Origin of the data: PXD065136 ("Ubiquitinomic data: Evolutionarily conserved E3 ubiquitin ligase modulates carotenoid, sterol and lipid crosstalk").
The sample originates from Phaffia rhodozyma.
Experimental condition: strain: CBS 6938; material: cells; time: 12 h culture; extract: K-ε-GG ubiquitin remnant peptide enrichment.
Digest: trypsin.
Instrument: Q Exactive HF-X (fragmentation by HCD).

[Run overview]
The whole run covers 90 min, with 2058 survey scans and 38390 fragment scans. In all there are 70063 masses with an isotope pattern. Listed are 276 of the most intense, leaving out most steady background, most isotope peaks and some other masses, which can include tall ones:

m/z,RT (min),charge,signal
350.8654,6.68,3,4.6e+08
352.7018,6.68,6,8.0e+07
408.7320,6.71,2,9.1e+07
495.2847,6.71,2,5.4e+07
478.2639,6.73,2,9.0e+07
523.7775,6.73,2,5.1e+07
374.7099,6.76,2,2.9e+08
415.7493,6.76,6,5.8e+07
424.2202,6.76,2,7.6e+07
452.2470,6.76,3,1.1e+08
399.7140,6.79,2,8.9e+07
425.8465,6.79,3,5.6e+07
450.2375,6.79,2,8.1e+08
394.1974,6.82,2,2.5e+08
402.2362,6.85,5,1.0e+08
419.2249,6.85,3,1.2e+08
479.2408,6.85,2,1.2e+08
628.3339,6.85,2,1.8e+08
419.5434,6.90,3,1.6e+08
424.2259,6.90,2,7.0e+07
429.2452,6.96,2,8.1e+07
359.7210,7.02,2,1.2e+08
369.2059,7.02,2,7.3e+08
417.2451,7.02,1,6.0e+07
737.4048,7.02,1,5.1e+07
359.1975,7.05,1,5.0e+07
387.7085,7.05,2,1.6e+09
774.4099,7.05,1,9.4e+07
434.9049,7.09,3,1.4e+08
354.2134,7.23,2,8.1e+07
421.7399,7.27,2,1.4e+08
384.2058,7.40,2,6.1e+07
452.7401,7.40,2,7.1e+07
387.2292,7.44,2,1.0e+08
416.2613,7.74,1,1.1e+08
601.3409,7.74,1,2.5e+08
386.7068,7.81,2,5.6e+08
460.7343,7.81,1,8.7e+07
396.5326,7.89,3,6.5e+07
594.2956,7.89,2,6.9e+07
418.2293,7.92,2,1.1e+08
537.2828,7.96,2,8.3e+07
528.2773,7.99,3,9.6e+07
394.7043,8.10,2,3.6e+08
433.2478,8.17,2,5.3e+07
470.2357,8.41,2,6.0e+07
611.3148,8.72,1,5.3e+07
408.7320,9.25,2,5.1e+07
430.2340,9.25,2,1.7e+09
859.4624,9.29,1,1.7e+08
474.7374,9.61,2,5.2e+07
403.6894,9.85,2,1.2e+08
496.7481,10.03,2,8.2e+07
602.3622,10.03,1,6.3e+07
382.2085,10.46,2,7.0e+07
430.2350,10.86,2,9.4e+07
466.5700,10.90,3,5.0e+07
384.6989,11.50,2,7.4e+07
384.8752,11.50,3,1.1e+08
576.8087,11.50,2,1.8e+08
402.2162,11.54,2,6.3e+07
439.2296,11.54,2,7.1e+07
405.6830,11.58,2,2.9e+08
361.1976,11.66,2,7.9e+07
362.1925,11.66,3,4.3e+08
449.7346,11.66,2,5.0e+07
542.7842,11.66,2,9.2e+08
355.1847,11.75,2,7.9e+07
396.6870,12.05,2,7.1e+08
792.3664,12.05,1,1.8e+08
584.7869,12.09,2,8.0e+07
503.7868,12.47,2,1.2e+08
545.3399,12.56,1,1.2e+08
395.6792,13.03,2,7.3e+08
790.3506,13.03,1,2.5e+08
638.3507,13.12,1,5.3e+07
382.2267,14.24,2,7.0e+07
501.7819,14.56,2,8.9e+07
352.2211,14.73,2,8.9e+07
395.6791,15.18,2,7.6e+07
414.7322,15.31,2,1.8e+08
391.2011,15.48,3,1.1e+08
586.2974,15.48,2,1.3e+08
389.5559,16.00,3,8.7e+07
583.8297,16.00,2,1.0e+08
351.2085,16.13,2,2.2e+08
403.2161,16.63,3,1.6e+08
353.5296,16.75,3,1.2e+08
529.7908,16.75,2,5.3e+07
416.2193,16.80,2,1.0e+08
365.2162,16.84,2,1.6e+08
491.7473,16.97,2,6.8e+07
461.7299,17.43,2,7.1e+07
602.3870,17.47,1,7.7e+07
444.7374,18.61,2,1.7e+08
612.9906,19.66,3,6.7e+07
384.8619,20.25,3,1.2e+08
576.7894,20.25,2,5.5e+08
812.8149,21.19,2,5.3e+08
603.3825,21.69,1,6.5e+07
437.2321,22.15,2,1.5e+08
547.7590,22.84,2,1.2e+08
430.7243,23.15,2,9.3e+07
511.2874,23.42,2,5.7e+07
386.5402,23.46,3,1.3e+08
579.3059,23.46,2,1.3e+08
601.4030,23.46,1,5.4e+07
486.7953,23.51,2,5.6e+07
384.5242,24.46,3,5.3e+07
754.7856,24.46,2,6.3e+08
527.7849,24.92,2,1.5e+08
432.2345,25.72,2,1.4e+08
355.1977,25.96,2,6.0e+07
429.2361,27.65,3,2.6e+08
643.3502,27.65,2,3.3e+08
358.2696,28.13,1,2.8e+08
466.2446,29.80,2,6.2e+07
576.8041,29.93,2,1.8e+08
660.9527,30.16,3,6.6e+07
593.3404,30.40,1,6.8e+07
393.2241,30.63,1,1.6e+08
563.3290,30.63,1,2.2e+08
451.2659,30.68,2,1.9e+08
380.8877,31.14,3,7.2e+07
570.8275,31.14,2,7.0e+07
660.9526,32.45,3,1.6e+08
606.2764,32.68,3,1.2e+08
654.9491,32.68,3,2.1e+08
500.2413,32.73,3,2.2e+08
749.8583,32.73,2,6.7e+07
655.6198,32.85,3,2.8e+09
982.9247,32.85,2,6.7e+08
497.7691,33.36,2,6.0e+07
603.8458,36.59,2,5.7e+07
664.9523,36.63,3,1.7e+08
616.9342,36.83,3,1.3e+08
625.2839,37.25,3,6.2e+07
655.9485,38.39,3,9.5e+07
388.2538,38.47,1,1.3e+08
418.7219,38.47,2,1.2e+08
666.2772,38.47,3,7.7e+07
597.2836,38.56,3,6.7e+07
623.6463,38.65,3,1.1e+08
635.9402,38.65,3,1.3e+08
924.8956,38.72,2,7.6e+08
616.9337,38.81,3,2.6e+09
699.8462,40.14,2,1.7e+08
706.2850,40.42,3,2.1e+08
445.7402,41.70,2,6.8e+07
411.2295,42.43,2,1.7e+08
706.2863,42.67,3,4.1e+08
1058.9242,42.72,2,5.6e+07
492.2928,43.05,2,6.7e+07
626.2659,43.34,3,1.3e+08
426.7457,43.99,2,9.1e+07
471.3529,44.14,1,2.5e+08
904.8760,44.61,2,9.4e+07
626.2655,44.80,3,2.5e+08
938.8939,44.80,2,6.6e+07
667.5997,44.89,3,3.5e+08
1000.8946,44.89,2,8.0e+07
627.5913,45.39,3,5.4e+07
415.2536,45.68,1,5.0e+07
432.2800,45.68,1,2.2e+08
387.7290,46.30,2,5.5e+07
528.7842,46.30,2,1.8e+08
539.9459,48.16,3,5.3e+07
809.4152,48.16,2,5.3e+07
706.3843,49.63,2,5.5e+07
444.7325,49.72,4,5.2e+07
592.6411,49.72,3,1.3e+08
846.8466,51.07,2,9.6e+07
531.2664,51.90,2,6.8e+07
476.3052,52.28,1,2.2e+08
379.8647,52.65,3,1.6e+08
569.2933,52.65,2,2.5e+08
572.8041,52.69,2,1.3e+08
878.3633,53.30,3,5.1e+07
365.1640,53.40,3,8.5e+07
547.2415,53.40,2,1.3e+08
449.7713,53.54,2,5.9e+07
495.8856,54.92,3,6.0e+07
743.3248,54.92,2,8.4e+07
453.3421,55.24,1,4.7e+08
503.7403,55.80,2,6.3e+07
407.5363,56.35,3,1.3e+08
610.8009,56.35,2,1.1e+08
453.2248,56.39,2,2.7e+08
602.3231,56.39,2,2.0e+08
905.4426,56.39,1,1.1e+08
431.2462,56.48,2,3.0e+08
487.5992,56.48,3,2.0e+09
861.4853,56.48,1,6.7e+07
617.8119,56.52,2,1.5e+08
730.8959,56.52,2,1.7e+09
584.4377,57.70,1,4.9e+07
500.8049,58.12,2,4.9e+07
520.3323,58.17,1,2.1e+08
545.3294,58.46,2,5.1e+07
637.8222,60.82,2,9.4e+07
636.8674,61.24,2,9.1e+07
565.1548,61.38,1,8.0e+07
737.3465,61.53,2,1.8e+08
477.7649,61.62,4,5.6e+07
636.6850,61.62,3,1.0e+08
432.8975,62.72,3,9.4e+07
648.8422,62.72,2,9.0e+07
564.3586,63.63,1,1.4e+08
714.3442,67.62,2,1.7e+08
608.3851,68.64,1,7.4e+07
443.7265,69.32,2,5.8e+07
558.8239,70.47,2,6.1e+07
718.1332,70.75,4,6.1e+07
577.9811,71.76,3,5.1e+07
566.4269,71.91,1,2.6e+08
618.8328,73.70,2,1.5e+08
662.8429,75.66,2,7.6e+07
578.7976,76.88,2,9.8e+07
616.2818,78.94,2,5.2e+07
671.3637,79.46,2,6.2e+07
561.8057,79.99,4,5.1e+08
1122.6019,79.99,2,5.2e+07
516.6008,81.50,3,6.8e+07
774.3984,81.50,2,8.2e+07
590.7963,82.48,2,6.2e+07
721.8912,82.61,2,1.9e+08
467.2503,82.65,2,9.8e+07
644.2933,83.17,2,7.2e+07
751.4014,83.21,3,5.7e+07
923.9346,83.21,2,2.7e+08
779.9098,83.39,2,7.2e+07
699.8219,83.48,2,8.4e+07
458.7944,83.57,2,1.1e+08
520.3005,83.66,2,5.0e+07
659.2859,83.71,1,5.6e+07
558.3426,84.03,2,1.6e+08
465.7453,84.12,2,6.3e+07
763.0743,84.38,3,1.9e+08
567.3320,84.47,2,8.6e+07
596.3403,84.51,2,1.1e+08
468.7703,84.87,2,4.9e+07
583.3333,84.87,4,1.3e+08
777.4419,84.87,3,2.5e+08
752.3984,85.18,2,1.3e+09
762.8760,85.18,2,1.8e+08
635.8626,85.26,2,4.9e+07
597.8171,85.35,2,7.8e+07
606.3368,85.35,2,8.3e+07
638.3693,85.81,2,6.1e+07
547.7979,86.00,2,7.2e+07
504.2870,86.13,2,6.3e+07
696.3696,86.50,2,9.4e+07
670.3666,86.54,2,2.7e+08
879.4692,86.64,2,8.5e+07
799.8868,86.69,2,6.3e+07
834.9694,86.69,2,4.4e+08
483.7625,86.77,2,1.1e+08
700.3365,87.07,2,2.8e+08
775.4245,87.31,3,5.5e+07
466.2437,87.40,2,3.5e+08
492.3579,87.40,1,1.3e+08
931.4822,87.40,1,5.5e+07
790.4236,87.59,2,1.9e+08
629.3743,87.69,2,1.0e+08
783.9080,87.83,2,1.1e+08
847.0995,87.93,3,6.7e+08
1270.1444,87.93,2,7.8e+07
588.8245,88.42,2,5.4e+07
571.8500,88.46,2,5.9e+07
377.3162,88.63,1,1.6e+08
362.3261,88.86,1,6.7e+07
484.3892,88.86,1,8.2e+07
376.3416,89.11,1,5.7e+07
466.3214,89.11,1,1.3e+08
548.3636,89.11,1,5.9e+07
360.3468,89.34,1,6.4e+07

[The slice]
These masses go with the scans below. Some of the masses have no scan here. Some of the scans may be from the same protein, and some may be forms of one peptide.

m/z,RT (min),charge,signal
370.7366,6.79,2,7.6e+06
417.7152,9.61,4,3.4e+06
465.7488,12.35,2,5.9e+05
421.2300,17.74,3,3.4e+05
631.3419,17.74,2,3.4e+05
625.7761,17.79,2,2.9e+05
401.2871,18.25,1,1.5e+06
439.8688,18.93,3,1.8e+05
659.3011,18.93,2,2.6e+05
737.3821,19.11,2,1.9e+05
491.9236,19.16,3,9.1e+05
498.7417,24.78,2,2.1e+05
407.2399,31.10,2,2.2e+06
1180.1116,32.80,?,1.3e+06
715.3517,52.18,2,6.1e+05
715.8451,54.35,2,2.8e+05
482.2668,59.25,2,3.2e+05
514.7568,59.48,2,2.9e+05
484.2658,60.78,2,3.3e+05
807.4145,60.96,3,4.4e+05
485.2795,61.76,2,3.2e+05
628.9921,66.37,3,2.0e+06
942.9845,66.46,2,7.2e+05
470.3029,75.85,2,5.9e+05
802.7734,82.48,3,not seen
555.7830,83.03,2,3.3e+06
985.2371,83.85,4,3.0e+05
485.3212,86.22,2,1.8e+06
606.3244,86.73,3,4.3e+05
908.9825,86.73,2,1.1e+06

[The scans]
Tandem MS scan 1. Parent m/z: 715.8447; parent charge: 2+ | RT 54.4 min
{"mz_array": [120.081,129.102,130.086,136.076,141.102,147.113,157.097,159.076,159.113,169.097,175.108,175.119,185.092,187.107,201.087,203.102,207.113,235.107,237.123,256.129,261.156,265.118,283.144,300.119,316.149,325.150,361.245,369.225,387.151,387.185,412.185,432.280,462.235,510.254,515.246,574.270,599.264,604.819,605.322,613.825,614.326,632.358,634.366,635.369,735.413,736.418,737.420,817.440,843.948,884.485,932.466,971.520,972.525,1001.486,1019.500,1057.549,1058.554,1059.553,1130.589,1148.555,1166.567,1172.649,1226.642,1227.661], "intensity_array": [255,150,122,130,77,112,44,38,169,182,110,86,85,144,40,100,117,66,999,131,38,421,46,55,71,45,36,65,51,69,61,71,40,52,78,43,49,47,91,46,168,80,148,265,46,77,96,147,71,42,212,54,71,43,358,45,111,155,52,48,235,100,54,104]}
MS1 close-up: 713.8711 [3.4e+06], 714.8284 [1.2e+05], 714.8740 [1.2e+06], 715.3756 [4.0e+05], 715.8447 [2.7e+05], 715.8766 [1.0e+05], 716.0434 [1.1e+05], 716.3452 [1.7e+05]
Marked peaks:
mz,ion
120.081,imm(F)
129.102,y1-H2O
130.086,y1-NH3
136.076,imm(Y)
147.113,y1
201.087,int(AE)
207.113,int(FS-CO)
235.107,int(FS)
237.123,a2
265.118,b2
361.245,y3
412.185,b3
432.280,y4
510.254,y10++
632.358,y6
817.440,y8
932.466,y9
1001.486,y10-H2O
1019.500,y10
1148.555,y11-H2O
1166.567,y11
Sequence: TYFSN(+0.98)GQAEATLK (prob. 99%)
Protein: Mitogen-activated protein kinase (A0A0F7SIF7, Phaffia rhodozyma)

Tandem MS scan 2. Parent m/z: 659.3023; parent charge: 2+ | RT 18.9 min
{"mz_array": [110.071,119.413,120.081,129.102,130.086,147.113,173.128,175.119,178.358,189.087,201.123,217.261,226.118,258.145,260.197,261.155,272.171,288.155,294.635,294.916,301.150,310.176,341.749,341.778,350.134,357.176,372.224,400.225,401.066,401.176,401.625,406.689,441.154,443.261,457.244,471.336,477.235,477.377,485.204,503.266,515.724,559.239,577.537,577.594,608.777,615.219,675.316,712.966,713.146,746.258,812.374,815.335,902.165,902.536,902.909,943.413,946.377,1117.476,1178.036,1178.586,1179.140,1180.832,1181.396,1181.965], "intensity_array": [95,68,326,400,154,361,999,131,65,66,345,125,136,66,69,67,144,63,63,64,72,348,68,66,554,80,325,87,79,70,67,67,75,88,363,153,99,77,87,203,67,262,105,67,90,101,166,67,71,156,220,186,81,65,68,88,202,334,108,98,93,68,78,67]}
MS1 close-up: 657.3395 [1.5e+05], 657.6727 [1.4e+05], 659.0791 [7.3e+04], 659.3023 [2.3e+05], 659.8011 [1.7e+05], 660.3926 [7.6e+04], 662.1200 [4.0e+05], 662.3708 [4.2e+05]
Marked peaks:
mz,ion
110.071,imm(H)
129.102,y1-H2O
130.086,y1-NH3
147.113,y1
173.128,a2
201.123,b2
226.118,int(PQ)
258.145,y2-NH3
288.155,b3
357.176,b4-H2O
372.224,y3
406.689,y7++
441.154,int(MHGD)
503.266,y4
515.724,y9++
559.239,y10++
608.777,y11++
675.316,y6
812.374,y7
815.335,b8
943.413,y8
946.377,b9
1117.476,y10
Sequence: TVSSMHGDMPQK (prob. 99%)
Protein: RNA helicase (A0A0F7SRP4, Phaffia rhodozyma)

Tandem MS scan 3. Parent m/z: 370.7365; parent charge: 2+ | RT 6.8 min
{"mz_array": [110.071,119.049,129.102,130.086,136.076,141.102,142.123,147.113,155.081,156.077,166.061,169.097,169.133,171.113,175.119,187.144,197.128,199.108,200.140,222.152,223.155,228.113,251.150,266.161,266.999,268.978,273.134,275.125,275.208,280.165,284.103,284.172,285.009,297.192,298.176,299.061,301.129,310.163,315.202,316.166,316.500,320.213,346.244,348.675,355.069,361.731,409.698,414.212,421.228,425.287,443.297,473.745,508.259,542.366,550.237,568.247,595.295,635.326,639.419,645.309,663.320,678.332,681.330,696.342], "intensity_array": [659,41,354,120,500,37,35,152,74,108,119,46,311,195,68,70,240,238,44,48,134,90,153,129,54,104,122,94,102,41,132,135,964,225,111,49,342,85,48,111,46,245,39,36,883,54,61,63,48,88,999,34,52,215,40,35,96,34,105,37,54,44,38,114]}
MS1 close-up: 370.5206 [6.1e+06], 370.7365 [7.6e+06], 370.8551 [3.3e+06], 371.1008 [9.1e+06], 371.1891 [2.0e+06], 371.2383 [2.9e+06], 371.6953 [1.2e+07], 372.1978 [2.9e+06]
Marked peaks:
mz,ion
129.102,y1-H2O
130.086,y1-NH3
147.113,y1
171.113,a2
199.108,b2
222.152,y4++
275.208,y2
280.165,b3-H2O
297.192,int(PAK)
298.176,b3
320.213,y6++
346.244,y3
361.731,parent-H2O++
425.287,y4-H2O
443.297,y4
542.366,y5
639.419,y6
Sequence: TPVPAKK (prob. 99%)
Protein: GYF domain containing proteins (A0A0F7SRX1, Phaffia rhodozyma)
Probably mixed in: YHLTSSHHK, 3+, precursor 370.52. Ions: y2 284.172, b2 301.129, b3 414.212, y3 421.228, y4 508.259, y5 595.295, y6 696.342

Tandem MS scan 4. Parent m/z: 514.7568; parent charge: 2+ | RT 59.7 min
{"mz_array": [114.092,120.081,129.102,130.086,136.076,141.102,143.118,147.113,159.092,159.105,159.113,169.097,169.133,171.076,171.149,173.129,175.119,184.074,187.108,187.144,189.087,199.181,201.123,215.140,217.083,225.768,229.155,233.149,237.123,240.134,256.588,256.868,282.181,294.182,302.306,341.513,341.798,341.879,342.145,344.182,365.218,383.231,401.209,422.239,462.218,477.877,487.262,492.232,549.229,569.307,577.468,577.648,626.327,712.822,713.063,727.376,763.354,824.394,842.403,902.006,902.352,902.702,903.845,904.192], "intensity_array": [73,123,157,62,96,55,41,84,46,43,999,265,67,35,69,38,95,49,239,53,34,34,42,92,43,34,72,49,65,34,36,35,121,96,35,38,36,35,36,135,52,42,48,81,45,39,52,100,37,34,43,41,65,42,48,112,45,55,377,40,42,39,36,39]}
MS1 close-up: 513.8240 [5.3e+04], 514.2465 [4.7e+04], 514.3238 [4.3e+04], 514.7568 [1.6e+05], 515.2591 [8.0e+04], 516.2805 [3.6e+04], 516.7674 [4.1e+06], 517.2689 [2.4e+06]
Marked peaks:
mz,ion
120.081,imm(F)
129.102,y1-H2O
130.086,y1-NH3
147.113,y1
159.113,a2
169.097,b2-H2O
187.108,b2
189.087,int(DT-CO)
217.083,int(DT)
294.182,y2
365.218,y3
422.239,y4
569.307,y5
626.327,y6
727.376,y7
824.394,y8-H2O
842.403,y8
Sequence: SVDTGFGAFK (prob. 99%)
Protein: GYF domain containing proteins (A0A0F7SRX1, Phaffia rhodozyma)

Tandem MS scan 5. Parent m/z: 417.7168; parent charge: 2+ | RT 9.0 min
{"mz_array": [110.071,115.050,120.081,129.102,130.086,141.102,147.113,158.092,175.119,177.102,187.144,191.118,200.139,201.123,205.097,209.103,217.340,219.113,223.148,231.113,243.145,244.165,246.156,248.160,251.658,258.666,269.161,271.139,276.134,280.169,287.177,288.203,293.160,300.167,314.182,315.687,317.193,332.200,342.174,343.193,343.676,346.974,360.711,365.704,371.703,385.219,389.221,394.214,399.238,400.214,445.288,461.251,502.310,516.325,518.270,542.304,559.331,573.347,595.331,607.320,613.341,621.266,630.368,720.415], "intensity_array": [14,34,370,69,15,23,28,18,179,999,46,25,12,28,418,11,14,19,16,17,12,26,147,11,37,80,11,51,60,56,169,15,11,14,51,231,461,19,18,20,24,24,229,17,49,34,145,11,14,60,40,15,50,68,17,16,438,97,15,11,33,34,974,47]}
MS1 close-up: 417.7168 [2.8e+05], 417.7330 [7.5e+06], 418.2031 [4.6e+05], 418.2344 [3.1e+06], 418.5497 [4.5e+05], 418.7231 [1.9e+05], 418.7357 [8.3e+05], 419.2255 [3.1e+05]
Marked peaks: none
Sequence: no peptide assigned

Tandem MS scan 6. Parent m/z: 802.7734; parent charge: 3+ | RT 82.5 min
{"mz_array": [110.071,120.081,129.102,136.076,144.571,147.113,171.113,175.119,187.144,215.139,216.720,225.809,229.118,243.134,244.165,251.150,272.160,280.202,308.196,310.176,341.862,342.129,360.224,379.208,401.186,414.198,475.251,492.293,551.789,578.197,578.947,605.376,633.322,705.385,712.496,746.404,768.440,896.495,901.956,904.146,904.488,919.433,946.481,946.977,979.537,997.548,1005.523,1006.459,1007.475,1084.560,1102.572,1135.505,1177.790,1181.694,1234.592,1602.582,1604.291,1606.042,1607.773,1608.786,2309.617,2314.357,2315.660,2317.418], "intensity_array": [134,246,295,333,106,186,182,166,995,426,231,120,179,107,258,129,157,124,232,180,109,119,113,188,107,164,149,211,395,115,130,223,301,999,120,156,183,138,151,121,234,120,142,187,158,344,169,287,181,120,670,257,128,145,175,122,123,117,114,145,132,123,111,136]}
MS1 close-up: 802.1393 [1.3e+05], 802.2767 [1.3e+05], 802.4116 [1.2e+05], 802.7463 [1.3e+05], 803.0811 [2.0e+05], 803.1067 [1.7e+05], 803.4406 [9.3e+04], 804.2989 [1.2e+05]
Marked peaks:
mz,ion
110.071,imm(H)
129.102,y1-H2O
136.076,imm(Y)
147.113,y1
171.113,int(LG)
187.144,int(TL-CO)
215.139,int(TL)
244.165,y2
251.150,b2
272.160,int(GTL)
308.196,int(PPL)
379.208,b3
492.293,b4
551.789,y12++
605.376,b5
633.322,y7
705.385,y15++
746.404,y8
768.440,b6
896.495,b7
979.537,b8-H2O
997.548,b8
1005.523,y11
1084.560,y12-H2O
1102.572,y12
Sequence: LHQLLYQTPPLPTGTLGSTSGPK (prob. 98%)
Protein: Uncharacterized MYND Zn-finger protein (A0A0F7STG7, Phaffia rhodozyma)

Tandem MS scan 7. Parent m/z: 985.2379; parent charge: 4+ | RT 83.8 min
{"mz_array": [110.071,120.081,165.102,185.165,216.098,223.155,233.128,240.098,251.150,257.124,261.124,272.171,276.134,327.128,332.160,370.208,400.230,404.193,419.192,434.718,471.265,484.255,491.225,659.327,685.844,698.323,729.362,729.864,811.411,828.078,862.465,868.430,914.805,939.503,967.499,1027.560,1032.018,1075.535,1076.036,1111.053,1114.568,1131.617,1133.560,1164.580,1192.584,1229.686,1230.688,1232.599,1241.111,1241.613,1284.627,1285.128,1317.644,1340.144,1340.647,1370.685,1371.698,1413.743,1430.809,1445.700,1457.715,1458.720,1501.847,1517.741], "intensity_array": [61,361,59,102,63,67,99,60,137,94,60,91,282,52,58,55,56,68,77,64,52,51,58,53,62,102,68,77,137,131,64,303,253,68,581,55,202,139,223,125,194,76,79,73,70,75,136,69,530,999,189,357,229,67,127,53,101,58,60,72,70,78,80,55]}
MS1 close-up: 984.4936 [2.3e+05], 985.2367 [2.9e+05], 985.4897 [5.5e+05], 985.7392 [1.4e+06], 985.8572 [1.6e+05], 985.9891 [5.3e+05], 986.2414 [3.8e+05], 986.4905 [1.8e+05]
Marked peaks:
mz,ion
110.071,imm(H)
120.081,imm(F)
216.098,int(QS)
223.155,a2
233.128,int(PY-CO)
251.150,b2
257.124,int(QQ)
261.124,int(PY)
272.171,y2
276.134,int(FQ)
332.160,int(PYA)
400.230,y3
404.193,int(FQQ)
419.192,int(SPYA)
434.718,b8++
471.265,y4
484.255,b9++
491.225,int(FQQS)
659.327,y11++
685.844,b12++
698.323,b6
729.362,b13++
729.864,b13++ 13C
811.411,b7
868.430,b8
939.503,a9
967.499,b9
1032.018,y18++
1075.535,y19++
1076.036,y19++ 13C
1111.053,y20++
1114.568,b10
1133.560,y9
1192.584,y21++
1232.599,y22-NH3++
1241.111,y22++
1241.613,y22++ 13C
1284.627,y23++
1285.128,y23++ 13C
1317.644,y11
1340.144,y24-NH3++
1340.647,y24-NH3++ 13C
1370.685,b12
1445.700,y12
1457.715,b13
1458.720,b13 13C
Sequence: HLAFNDLGVFQQSPYASPIAQHAQPSPWNQHAQPR (prob. 99%)
Protein: GYF domain containing proteins (A0A0F7SRX1, Phaffia rhodozyma)

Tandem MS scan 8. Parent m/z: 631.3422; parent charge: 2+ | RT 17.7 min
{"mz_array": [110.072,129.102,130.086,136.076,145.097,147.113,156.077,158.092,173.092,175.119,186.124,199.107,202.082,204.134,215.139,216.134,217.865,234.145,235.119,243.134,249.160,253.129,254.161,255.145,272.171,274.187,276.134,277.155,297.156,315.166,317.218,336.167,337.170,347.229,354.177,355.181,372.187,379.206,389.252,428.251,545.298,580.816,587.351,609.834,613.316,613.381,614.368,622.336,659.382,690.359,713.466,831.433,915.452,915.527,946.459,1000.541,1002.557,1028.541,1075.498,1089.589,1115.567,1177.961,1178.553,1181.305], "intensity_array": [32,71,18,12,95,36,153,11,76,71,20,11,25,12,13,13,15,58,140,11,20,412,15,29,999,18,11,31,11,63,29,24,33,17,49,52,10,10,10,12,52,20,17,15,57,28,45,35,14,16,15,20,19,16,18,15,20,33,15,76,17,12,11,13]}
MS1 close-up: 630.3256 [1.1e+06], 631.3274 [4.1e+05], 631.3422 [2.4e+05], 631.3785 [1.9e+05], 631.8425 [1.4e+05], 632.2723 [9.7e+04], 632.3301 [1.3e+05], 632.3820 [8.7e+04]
Marked peaks:
mz,ion
129.102,y1-H2O
130.086,y1-NH3
145.097,a2
147.113,y1
173.092,b2
216.134,y2-H2O
234.145,y2
347.229,y3
545.298,y10++
580.816,y11++
622.336,parent-H2O++
713.466,y6
915.452,b9
915.527,y8
1000.541,a10
1002.557,y9
1028.541,b10
1089.589,y10
1115.567,b11
Sequence: TASSSDRPILSK (prob. 99%)
Protein: Mitogen-activated protein kinase (A0A0F7SIF7, Phaffia rhodozyma)

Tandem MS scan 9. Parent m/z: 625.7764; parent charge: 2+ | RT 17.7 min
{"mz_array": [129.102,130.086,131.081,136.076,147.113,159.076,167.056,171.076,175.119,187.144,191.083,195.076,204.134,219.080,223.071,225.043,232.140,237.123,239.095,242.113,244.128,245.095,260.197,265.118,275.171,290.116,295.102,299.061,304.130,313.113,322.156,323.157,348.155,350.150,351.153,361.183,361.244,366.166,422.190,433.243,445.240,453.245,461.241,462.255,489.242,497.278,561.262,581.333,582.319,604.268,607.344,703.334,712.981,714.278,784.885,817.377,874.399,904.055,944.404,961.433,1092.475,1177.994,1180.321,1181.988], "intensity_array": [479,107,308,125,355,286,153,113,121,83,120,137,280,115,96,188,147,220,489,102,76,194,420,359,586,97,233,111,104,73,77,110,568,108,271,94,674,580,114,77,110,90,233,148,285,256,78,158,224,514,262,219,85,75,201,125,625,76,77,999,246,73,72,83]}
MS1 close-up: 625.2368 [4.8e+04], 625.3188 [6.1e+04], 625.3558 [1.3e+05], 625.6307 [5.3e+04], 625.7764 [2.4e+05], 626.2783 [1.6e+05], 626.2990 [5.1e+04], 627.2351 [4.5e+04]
Marked peaks:
mz,ion
131.081,a2
159.076,b2
175.119,y1
232.140,y2
290.116,b3
361.183,y3
489.242,y4
604.268,y5
703.334,y6
817.377,y7
874.399,y8
944.404,y9-NH3
961.433,y9
1092.475,y10
Sequence: SAMSGNVDQEGR (prob. 99%)
Protein: GYF domain containing proteins (A0A0F7SRX1, Phaffia rhodozyma)

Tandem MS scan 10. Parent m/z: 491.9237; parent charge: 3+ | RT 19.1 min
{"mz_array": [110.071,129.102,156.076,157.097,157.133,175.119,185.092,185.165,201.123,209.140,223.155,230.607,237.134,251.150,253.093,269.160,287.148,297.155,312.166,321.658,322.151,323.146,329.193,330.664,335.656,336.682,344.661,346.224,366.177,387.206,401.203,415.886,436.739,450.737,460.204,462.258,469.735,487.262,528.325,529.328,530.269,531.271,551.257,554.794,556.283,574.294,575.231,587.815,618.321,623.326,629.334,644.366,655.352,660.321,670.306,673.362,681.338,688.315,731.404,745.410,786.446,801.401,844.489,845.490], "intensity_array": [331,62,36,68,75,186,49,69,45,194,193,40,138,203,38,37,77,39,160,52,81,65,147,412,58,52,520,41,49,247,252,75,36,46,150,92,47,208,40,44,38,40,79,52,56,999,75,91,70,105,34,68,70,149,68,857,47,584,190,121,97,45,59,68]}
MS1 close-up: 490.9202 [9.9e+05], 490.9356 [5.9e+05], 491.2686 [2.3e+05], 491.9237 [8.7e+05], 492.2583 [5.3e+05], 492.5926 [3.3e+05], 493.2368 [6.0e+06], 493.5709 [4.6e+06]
Marked peaks:
mz,ion
110.071,imm(H)
175.119,y1
201.123,a2
223.155,int(HI-CO)
251.150,int(HI)
253.093,int(DH)
312.166,y3-NH3
323.146,int(HGQ)
329.193,y3
335.656,b6-H2O++
344.661,b6++
366.177,b3
401.203,b7++
415.886,y12+++
450.737,b8++
460.204,int(HGQH)
462.258,y9++
487.262,y5
551.257,b5
554.794,y11++
556.283,y6-H2O
574.294,y6
623.326,y12++
655.352,y7-H2O
660.321,a6
670.306,b6-H2O
673.362,y7
688.315,b6
786.446,y8
801.401,b7
Sequence: LDHGQHIVSGTPGR (prob. 99%)
Protein: RNA helicase (A0A0F7SRP4, Phaffia rhodozyma)

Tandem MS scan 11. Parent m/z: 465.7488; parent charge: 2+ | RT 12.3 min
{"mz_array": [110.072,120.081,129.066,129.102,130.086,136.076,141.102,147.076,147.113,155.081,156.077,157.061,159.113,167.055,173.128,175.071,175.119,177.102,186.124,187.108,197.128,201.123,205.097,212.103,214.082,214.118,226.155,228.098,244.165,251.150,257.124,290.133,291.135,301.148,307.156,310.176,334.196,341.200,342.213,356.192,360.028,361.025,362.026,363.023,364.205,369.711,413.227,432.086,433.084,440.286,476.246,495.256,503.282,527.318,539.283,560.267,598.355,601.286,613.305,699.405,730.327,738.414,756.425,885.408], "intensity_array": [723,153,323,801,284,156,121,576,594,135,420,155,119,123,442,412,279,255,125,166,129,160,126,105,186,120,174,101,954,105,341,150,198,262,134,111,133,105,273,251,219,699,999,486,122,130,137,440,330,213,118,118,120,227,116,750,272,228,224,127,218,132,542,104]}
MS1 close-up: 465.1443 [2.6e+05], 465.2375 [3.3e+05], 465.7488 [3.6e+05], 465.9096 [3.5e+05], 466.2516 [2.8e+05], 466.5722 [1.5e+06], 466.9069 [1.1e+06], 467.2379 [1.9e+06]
Marked peaks:
mz,ion
129.102,y1-H2O
130.086,y1-NH3
147.076,a2
147.113,y1
157.061,b2-H2O
175.071,b2
214.082,b3-H2O
226.155,y2-H2O
244.165,y2
341.200,y7-H2O++
369.711,y8-H2O++
413.227,y9-H2O++
440.286,y4
527.318,y5
598.355,y6
699.405,y7
738.414,y8-H2O
756.425,y8
Sequence: SSGTASPVPK (prob. 99%)
Protein: GYF domain containing proteins (A0A0F7SRX1, Phaffia rhodozyma)

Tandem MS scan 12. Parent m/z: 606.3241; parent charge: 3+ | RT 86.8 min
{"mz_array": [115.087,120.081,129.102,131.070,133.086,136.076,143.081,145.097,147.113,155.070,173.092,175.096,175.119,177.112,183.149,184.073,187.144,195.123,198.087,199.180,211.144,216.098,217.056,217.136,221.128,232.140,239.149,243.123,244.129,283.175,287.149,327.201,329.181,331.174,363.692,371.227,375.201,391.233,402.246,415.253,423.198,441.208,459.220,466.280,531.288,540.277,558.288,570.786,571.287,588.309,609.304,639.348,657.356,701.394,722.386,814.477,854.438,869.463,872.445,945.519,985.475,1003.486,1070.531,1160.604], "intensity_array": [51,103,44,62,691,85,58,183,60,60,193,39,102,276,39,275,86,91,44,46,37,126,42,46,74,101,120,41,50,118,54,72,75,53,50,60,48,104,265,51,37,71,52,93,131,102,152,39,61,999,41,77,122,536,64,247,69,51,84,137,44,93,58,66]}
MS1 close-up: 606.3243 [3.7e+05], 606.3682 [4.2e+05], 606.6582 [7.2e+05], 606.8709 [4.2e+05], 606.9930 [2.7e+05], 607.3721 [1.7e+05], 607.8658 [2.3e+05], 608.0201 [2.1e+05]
Marked peaks:
mz,ion
115.087,int(AA-CO)
143.081,int(AA)
145.097,a2
173.092,b2
175.119,y1
198.087,int(SQ-H2O)
216.098,int(SQ)
232.140,y2
244.129,b3
402.246,y4
441.208,b6-H2O
459.220,b6
531.288,y5
540.277,b7-H2O
558.288,b7
571.287,y6-NH3
588.309,y6
639.348,b8-H2O
657.356,b8
701.394,y7
814.477,y8
854.438,b10-H2O
872.445,b10
945.519,y9
985.475,b11-H2O
1003.486,b11
1160.604,y11
Sequence: TAAGSAVVSQMLLGEGLGR (prob. 99%)
Protein: Mu-crystallin (A0A0F7SEQ0, Phaffia rhodozyma)

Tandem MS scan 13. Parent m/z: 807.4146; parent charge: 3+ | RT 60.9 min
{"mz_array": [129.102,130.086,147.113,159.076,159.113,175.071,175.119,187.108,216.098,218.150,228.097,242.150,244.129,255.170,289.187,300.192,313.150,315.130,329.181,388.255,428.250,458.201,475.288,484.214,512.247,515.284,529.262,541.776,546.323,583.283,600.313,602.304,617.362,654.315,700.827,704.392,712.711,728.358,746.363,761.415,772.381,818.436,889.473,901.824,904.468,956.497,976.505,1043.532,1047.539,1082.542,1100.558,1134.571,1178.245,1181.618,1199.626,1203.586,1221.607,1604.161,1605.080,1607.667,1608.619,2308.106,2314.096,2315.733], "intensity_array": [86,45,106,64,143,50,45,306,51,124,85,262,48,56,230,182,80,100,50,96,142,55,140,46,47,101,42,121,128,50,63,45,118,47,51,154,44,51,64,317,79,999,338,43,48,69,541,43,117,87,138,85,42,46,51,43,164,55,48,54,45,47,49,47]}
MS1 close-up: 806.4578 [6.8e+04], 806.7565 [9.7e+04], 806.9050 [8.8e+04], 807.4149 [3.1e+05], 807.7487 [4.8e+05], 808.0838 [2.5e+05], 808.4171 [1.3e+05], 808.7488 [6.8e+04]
Marked peaks:
mz,ion
129.102,y1-H2O
130.086,y1-NH3
147.113,y1
159.076,int(SA)
159.113,a2
175.071,int(SS)
187.108,b2
216.098,int(QS)
218.150,y2
242.150,int(IQ)
244.129,int(SGV)
289.187,y3
300.192,b3
329.181,int(IQS)
388.255,y4
428.250,b4
475.288,y5
515.284,b5
546.323,y6
617.362,y7
704.392,y8
728.358,b8-H2O
746.363,b8
761.415,y9
818.436,y10
889.473,y11
956.497,b10
976.505,y12
1043.532,b11
1047.539,y13
1082.542,b12-H2O
1100.558,b12
1134.571,y14
1181.618,b13-H2O
1199.626,b13
1203.586,y15-H2O
1221.607,y15
Sequence: SVIQSSSGPISGVSSASAGGSAASVAAK (prob. 99%)
Protein: GYF domain containing proteins (A0A0F7SRX1, Phaffia rhodozyma)

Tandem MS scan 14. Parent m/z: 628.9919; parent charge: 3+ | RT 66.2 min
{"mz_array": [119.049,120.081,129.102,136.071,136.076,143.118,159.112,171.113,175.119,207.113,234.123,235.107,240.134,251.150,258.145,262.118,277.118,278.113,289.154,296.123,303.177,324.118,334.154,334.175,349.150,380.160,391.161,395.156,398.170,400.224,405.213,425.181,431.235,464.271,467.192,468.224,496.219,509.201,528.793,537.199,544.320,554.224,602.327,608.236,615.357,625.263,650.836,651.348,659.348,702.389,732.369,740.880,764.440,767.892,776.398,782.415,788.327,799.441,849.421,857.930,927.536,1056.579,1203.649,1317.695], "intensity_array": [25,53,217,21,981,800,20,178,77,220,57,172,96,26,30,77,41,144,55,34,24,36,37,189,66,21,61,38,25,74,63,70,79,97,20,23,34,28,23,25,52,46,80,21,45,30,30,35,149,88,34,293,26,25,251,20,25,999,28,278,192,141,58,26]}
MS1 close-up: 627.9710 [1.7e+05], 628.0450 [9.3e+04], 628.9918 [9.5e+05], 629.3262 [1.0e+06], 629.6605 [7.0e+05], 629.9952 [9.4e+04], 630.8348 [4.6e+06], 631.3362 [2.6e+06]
Marked peaks:
mz,ion
120.081,imm(F)
136.076,imm(Y)
143.118,a2
171.113,b2
175.119,y1
207.113,int(YA-CO)
234.123,int(NF-CO)
235.107,int(YA)
240.134,int(EK-H2O)
258.145,int(EK)
262.118,int(NF)
277.118,int(FE)
278.113,int(YN)
303.177,y2
334.175,b3
349.150,int(AYN)
391.161,int(NFE)
398.170,int(YAY)
400.224,y7++
405.213,b4
425.181,int(YNF)
431.235,y3
464.271,y8++
496.219,int(AYNF)
528.793,y9++
544.320,y4
554.224,int(YNFE)
602.327,y10++
615.357,y5
650.836,y11-NH3++
659.348,y11++
702.389,y6
732.369,y12-NH3++
740.880,y12++
767.892,y13-NH3++
776.398,y13++
782.415,y7-NH3
799.441,y7
849.421,y14-NH3++
857.930,y14++
927.536,y8
1056.579,y9
1203.649,y10
1317.695,y11
Sequence: GIYAYNFEKPSAIQQR (prob. 99%)
Protein: RNA helicase (A0A0F7SRP4, Phaffia rhodozyma)

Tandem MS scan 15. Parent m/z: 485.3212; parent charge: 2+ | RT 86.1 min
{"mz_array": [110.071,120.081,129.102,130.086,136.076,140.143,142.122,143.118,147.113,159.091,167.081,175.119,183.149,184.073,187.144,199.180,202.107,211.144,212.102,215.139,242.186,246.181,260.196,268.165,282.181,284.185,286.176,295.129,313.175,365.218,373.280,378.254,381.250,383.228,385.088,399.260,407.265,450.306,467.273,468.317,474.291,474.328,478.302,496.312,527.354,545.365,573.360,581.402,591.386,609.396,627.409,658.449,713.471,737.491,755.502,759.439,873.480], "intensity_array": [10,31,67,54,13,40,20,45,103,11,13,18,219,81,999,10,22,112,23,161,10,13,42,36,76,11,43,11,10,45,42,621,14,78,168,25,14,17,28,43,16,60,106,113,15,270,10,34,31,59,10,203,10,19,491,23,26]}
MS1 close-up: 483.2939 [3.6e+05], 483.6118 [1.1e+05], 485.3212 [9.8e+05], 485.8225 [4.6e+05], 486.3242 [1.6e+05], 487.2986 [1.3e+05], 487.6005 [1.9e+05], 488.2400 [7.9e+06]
Marked peaks:
mz,ion
129.102,y1-H2O
130.086,y1-NH3
147.113,y1
183.149,int(LP-CO)
187.144,a2
211.144,int(LP)
215.139,b2
242.186,y2-H2O
260.196,y2
268.165,int(LAT-H2O)
282.181,int(PLA)
286.176,int(LAT)
373.280,y3
378.254,y7++
383.228,int(PLAT)
399.260,int(LATL)
407.265,b4-H2O
468.317,a5
474.328,y4
478.302,b5-H2O
496.312,b5
527.354,y5-H2O
545.365,y5
609.396,int(PLATLL)
658.449,y6
737.491,y7-H2O
755.502,y7
Sequence: TLPLATLLK (prob. 99%)
Protein: rRNA biogenesis protein RRP36 (A0A0F7SHN0, Phaffia rhodozyma)

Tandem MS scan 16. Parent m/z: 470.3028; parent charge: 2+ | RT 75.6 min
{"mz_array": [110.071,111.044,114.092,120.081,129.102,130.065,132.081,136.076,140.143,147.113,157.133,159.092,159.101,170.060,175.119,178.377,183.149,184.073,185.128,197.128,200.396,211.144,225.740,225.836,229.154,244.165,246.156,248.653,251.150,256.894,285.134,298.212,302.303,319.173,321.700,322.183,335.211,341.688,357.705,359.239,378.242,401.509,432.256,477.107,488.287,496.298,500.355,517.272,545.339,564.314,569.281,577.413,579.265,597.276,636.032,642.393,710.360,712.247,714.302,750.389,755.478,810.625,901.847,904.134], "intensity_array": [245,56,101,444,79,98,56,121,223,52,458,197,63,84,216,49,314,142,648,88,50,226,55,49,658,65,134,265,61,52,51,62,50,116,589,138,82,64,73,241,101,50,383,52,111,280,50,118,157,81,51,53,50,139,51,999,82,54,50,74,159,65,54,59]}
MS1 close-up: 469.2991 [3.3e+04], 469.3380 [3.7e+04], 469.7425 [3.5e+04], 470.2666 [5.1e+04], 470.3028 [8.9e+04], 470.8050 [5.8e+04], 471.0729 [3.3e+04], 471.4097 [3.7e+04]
Marked peaks:
mz,ion
157.133,a2
175.119,y1
185.128,b2
298.212,b3
319.173,y3
321.700,y6++
378.242,y7++
432.256,y4
545.339,y5
642.393,y6
755.478,y7
Sequence: AILPIISGR (prob. 99%)
Protein: RNA helicase (A0A0F7SRP4, Phaffia rhodozyma)

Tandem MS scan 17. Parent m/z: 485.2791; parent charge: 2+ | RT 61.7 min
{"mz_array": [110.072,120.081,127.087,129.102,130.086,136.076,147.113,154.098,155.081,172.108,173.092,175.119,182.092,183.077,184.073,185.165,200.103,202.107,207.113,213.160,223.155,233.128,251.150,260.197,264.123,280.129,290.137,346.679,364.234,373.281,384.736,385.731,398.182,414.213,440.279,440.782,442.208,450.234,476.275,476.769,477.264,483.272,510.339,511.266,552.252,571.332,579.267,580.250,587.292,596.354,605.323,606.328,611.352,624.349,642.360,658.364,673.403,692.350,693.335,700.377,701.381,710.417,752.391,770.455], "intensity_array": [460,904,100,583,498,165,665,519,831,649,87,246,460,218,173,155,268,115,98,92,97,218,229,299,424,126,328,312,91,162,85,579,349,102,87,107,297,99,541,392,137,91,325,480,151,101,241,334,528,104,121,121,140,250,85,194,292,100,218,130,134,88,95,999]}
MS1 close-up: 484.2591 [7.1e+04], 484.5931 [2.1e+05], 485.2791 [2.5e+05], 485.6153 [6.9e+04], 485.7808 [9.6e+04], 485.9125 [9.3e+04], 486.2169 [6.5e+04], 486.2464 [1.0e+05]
Marked peaks: none
Sequence: not identified

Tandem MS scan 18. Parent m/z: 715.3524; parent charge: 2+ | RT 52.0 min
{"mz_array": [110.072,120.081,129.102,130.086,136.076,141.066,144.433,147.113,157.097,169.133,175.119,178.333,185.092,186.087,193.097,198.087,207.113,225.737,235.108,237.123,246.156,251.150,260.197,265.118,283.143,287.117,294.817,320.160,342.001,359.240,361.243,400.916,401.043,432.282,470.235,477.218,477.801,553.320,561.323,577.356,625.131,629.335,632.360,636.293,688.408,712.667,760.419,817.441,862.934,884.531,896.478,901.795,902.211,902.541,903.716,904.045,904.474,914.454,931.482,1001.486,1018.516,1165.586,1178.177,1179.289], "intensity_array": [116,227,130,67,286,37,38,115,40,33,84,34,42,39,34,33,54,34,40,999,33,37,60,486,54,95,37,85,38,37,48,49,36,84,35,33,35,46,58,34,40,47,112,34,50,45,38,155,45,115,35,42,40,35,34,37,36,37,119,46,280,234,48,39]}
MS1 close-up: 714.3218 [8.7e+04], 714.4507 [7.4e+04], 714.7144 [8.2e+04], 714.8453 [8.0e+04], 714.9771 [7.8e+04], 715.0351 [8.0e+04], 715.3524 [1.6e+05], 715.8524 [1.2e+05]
Compared with scan 1, this peptide measures about 0.98 Da lighter. Shared peaks include that scan's b2, y1, y3, y4, y6 and y8. Moved by the same mass: that scan's y9 to 931.482, y10 to 1018.516, y11 to 1165.586.
Marked peaks:
mz,ion
120.081,imm(F)
129.102,y1-H2O
130.086,y1-NH3
136.076,imm(Y)
147.113,y1
186.087,int(GQ)
207.113,int(FS-CO)
235.108,int(FS)
237.123,a2
260.197,y2
265.118,b2
361.243,y3
432.282,y4
561.323,y5
632.360,y6
760.419,y7
817.441,y8
914.454,y9-NH3
931.482,y9
1001.486,y10-NH3
1018.516,y10
1165.586,y11
Sequence: TYFSNGQAEATLK (prob. 99%)
Protein: Mitogen-activated protein kinase (A0A0F7SIF7, Phaffia rhodozyma)

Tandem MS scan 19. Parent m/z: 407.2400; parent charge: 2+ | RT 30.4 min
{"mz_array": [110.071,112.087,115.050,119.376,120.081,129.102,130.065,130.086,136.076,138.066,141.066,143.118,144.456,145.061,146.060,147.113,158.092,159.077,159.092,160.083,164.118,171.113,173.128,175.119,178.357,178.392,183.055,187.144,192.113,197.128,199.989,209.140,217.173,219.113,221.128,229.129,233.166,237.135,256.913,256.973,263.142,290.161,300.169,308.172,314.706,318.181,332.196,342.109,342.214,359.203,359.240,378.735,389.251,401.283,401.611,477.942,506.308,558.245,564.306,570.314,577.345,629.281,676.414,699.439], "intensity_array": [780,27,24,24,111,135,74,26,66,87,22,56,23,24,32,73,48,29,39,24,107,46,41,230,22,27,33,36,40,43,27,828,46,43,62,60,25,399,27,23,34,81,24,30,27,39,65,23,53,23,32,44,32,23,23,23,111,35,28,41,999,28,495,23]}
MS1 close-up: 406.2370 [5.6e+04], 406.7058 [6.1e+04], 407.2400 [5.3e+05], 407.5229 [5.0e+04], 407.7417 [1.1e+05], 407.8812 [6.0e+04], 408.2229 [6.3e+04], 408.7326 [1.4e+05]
Marked peaks:
mz,ion
110.071,imm(H)
112.087,imm(R-NH3)
120.081,imm(F)
143.118,int(VA-CO)
158.092,y1-NH3
171.113,int(VA)
175.119,y1
209.140,a2
219.113,int(AF)
229.129,y2-NH3
237.135,b2
290.161,b3-H2O
308.172,b3
318.181,int(VAF)
332.196,int(AFL)
342.214,y3-NH3
359.240,y3
506.308,y4
577.345,y5
676.414,y6
Sequence: HVAFLAR (prob. 98%)
Protein: Mu-crystallin (A0A0F7SEQ0, Phaffia rhodozyma)

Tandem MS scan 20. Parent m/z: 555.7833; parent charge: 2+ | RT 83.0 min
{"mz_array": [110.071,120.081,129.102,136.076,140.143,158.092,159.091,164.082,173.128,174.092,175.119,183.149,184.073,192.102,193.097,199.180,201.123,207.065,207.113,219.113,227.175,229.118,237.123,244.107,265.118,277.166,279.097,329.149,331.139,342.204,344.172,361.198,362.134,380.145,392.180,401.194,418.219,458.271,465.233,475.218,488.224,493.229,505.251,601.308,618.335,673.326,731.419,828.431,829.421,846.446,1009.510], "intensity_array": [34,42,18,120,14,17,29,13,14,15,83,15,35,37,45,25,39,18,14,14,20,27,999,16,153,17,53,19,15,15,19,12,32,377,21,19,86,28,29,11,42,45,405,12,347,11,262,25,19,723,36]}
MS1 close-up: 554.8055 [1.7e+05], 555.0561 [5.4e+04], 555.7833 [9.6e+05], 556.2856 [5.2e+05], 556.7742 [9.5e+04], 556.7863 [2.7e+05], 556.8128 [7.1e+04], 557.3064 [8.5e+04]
Marked peaks:
mz,ion
136.076,imm(Y)
158.092,y1-NH3
159.091,imm(W)
173.128,int(IS-CO)
175.119,y1
199.180,int(LI-CO)
201.123,int(IS)
227.175,int(LI)
229.118,int(DL)
237.123,a2
244.107,int(GW)
265.118,b2
279.097,int(YD)
331.139,int(SGW)
342.204,int(DLI)
344.172,y2-NH3
361.198,y2
362.134,b3-H2O
380.145,b3
392.180,int(YDL)
401.194,y3-NH3
418.219,y3
465.233,a4
475.218,b4-H2O
488.224,y4-NH3
493.229,b4
505.251,y4
601.308,y5-NH3
618.335,y5
731.419,y6
828.431,y7-H2O
829.421,y7-NH3
846.446,y7
1009.510,y8
Sequence: TYDLISGWR (prob. 99%)
Protein: Mitogen-activated protein kinase (A0A0F7SIF7, Phaffia rhodozyma)

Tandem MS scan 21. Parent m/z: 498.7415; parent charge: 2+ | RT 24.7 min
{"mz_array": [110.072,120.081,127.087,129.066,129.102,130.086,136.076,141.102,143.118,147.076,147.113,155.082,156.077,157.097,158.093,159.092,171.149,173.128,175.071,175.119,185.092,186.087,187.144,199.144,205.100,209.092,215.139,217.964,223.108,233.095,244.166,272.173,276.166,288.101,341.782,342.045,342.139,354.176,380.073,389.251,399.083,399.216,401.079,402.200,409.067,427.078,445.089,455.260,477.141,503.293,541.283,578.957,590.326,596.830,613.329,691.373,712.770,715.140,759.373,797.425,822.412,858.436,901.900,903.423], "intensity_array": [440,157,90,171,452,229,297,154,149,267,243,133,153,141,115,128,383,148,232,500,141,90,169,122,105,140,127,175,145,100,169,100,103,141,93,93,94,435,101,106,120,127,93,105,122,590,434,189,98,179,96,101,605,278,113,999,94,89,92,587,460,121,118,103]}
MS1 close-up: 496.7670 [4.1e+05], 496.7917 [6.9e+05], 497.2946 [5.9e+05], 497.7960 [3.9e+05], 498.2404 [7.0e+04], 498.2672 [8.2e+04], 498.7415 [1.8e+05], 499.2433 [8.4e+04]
Marked peaks:
mz,ion
147.076,a2
158.093,y1-NH3
175.071,b2
175.119,y1
276.166,y2
288.101,b3-H2O
389.251,y3
503.293,y4
590.326,y5
691.373,y6
822.412,y7
Sequence: SSMTSNLTR (prob. 99%)
Protein: Cdc42-interacting protein CIP4 (A0A0F7STE0, Phaffia rhodozyma)

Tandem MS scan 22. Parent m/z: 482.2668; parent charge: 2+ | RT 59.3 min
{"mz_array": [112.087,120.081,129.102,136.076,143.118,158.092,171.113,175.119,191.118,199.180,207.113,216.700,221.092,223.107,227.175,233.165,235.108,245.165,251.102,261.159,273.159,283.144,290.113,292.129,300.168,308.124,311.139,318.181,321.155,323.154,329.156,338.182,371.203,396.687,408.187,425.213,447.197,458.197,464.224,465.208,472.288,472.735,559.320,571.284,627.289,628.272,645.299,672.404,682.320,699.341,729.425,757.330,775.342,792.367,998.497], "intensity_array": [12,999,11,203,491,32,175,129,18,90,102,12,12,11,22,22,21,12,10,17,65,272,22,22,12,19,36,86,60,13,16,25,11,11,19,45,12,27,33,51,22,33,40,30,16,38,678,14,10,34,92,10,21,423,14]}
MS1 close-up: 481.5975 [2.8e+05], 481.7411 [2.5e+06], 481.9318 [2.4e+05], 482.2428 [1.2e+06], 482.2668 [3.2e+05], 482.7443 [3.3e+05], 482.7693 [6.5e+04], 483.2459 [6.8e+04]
Marked peaks:
mz,ion
112.087,imm(R-NH3)
120.081,imm(F)
158.092,y1-NH3
175.119,y1
207.113,a2
235.108,b2
292.129,b3
318.181,int(FGL)
472.288,y4
559.320,y5
571.284,b6-H2O
672.404,y6
729.425,y7
Sequence: SFGLSPSIR (prob. 99%)
Protein: Mitogen-activated protein kinase (A0A0F7SIF7, Phaffia rhodozyma)

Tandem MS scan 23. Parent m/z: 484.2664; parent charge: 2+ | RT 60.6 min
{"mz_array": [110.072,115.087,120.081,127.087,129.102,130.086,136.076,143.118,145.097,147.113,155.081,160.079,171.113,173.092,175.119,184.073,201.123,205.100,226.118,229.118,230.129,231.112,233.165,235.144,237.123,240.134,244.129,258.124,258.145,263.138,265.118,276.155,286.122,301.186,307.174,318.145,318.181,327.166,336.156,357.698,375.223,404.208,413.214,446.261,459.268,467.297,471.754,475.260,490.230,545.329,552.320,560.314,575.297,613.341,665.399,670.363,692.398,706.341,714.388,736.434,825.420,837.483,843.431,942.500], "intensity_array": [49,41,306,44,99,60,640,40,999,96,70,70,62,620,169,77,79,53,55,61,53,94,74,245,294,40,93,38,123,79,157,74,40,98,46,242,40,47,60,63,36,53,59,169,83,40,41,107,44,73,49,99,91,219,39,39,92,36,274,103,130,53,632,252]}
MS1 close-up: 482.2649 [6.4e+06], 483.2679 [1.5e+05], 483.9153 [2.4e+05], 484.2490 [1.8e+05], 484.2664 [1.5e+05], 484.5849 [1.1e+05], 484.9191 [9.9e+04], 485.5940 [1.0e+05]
Marked peaks:
mz,ion
120.081,imm(F)
129.102,y1-H2O
130.086,y1-NH3
147.113,y1
258.124,b2-H2O
258.145,y2-H2O
276.155,y2
375.223,y3
446.261,y4
475.260,parent-H2O++
545.329,y5
575.297,b5-H2O
692.398,y6
Sequence: QFFVAVEK (prob. 90%)
Protein: RNA helicase (A0A0F7SRP4, Phaffia rhodozyma)

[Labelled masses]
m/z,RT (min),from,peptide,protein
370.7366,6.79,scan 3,TPVPAKK,GYF domain containing proteins (A0A0F7SRX1)
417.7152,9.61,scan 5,unknown,-
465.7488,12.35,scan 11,SSGTASPVPK,GYF domain containing proteins (A0A0F7SRX1)
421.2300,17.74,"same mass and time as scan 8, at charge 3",TASSSDRPILSK,Mitogen-activated protein kinase (A0A0F7SIF7)
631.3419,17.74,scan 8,TASSSDRPILSK,Mitogen-activated protein kinase (A0A0F7SIF7)
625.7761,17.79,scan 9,SAMSGNVDQEGR,GYF domain containing proteins (A0A0F7SRX1)
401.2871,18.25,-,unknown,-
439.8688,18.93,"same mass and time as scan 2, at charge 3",TVSSMHGDMPQK,RNA helicase (A0A0F7SRP4)
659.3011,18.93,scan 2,TVSSMHGDMPQK,RNA helicase (A0A0F7SRP4)
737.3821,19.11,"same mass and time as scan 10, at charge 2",LDHGQHIVSGTPGR,RNA helicase (A0A0F7SRP4)
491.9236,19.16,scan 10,LDHGQHIVSGTPGR,RNA helicase (A0A0F7SRP4)
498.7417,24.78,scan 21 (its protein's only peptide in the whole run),SSMTSNLTR,Cdc42-interacting protein CIP4 (A0A0F7STE0) (rests on one peptide)
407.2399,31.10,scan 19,HVAFLAR,Mu-crystallin (A0A0F7SEQ0)
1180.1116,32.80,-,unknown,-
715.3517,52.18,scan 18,TYFSNGQAEATLK,Mitogen-activated protein kinase (A0A0F7SIF7)
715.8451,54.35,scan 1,TYFSN(+0.98)GQAEATLK,Mitogen-activated protein kinase (A0A0F7SIF7)
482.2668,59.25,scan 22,SFGLSPSIR,Mitogen-activated protein kinase (A0A0F7SIF7)
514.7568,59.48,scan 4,SVDTGFGAFK,GYF domain containing proteins (A0A0F7SRX1)
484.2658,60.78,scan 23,QFFVAVEK,RNA helicase (A0A0F7SRP4)
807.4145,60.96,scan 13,SVIQSSSGPISGVSSASAGGSAASVAAK,GYF domain containing proteins (A0A0F7SRX1)
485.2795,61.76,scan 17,unknown,-
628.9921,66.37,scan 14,GIYAYNFEKPSAIQQR,RNA helicase (A0A0F7SRP4)
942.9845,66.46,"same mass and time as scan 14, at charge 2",GIYAYNFEKPSAIQQR,RNA helicase (A0A0F7SRP4)
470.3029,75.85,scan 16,AILPIISGR,RNA helicase (A0A0F7SRP4)
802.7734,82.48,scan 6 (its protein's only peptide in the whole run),LHQLLYQTPPLPTGTLGSTSGPK,Uncharacterized MYND Zn-finger protein (A0A0F7STG7) (rests on one peptide)
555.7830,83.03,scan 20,TYDLISGWR,Mitogen-activated protein kinase (A0A0F7SIF7)
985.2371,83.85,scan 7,HLAFNDLGVFQQSPYASPIAQHAQPSPWNQHAQPR,GYF domain containing proteins (A0A0F7SRX1)
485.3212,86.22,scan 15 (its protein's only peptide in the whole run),TLPLATLLK,rRNA biogenesis protein RRP36 (A0A0F7SHN0) (rests on one peptide)
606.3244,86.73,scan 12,TAAGSAVVSQMLLGEGLGR,Mu-crystallin (A0A0F7SEQ0)
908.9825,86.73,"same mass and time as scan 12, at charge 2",TAAGSAVVSQMLLGEGLGR,Mu-crystallin (A0A0F7SEQ0)

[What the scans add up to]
- Scans 1, 8, 18, 20 and 22: 4 peptides of Mitogen-activated protein kinase (A0A0F7SIF7, Phaffia rhodozyma). These scans cover residues 186-197, 300-308, 359-367 and 814-826 of its 1773 residues.
- Scans 2, 10, 14, 16 and 23: 5 peptides of RNA helicase (A0A0F7SRP4, Phaffia rhodozyma). These scans cover residues 37-61, 138-151, 238-245 and 288-299 of its 419 residues.
- Scans 3, 4, 7, 9, 11 and 13: 6 peptides of GYF domain containing proteins (A0A0F7SRX1, Phaffia rhodozyma). These scans cover residues 565-576, 632-666, 809-815, 864-873, 1058-1085 and 1196-1205 of its 1214 residues.
- Scans 12 and 19: 2 peptides of Mu-crystallin (A0A0F7SEQ0, Phaffia rhodozyma). These scans cover residues 155-173 and 201-207 of its 380 residues.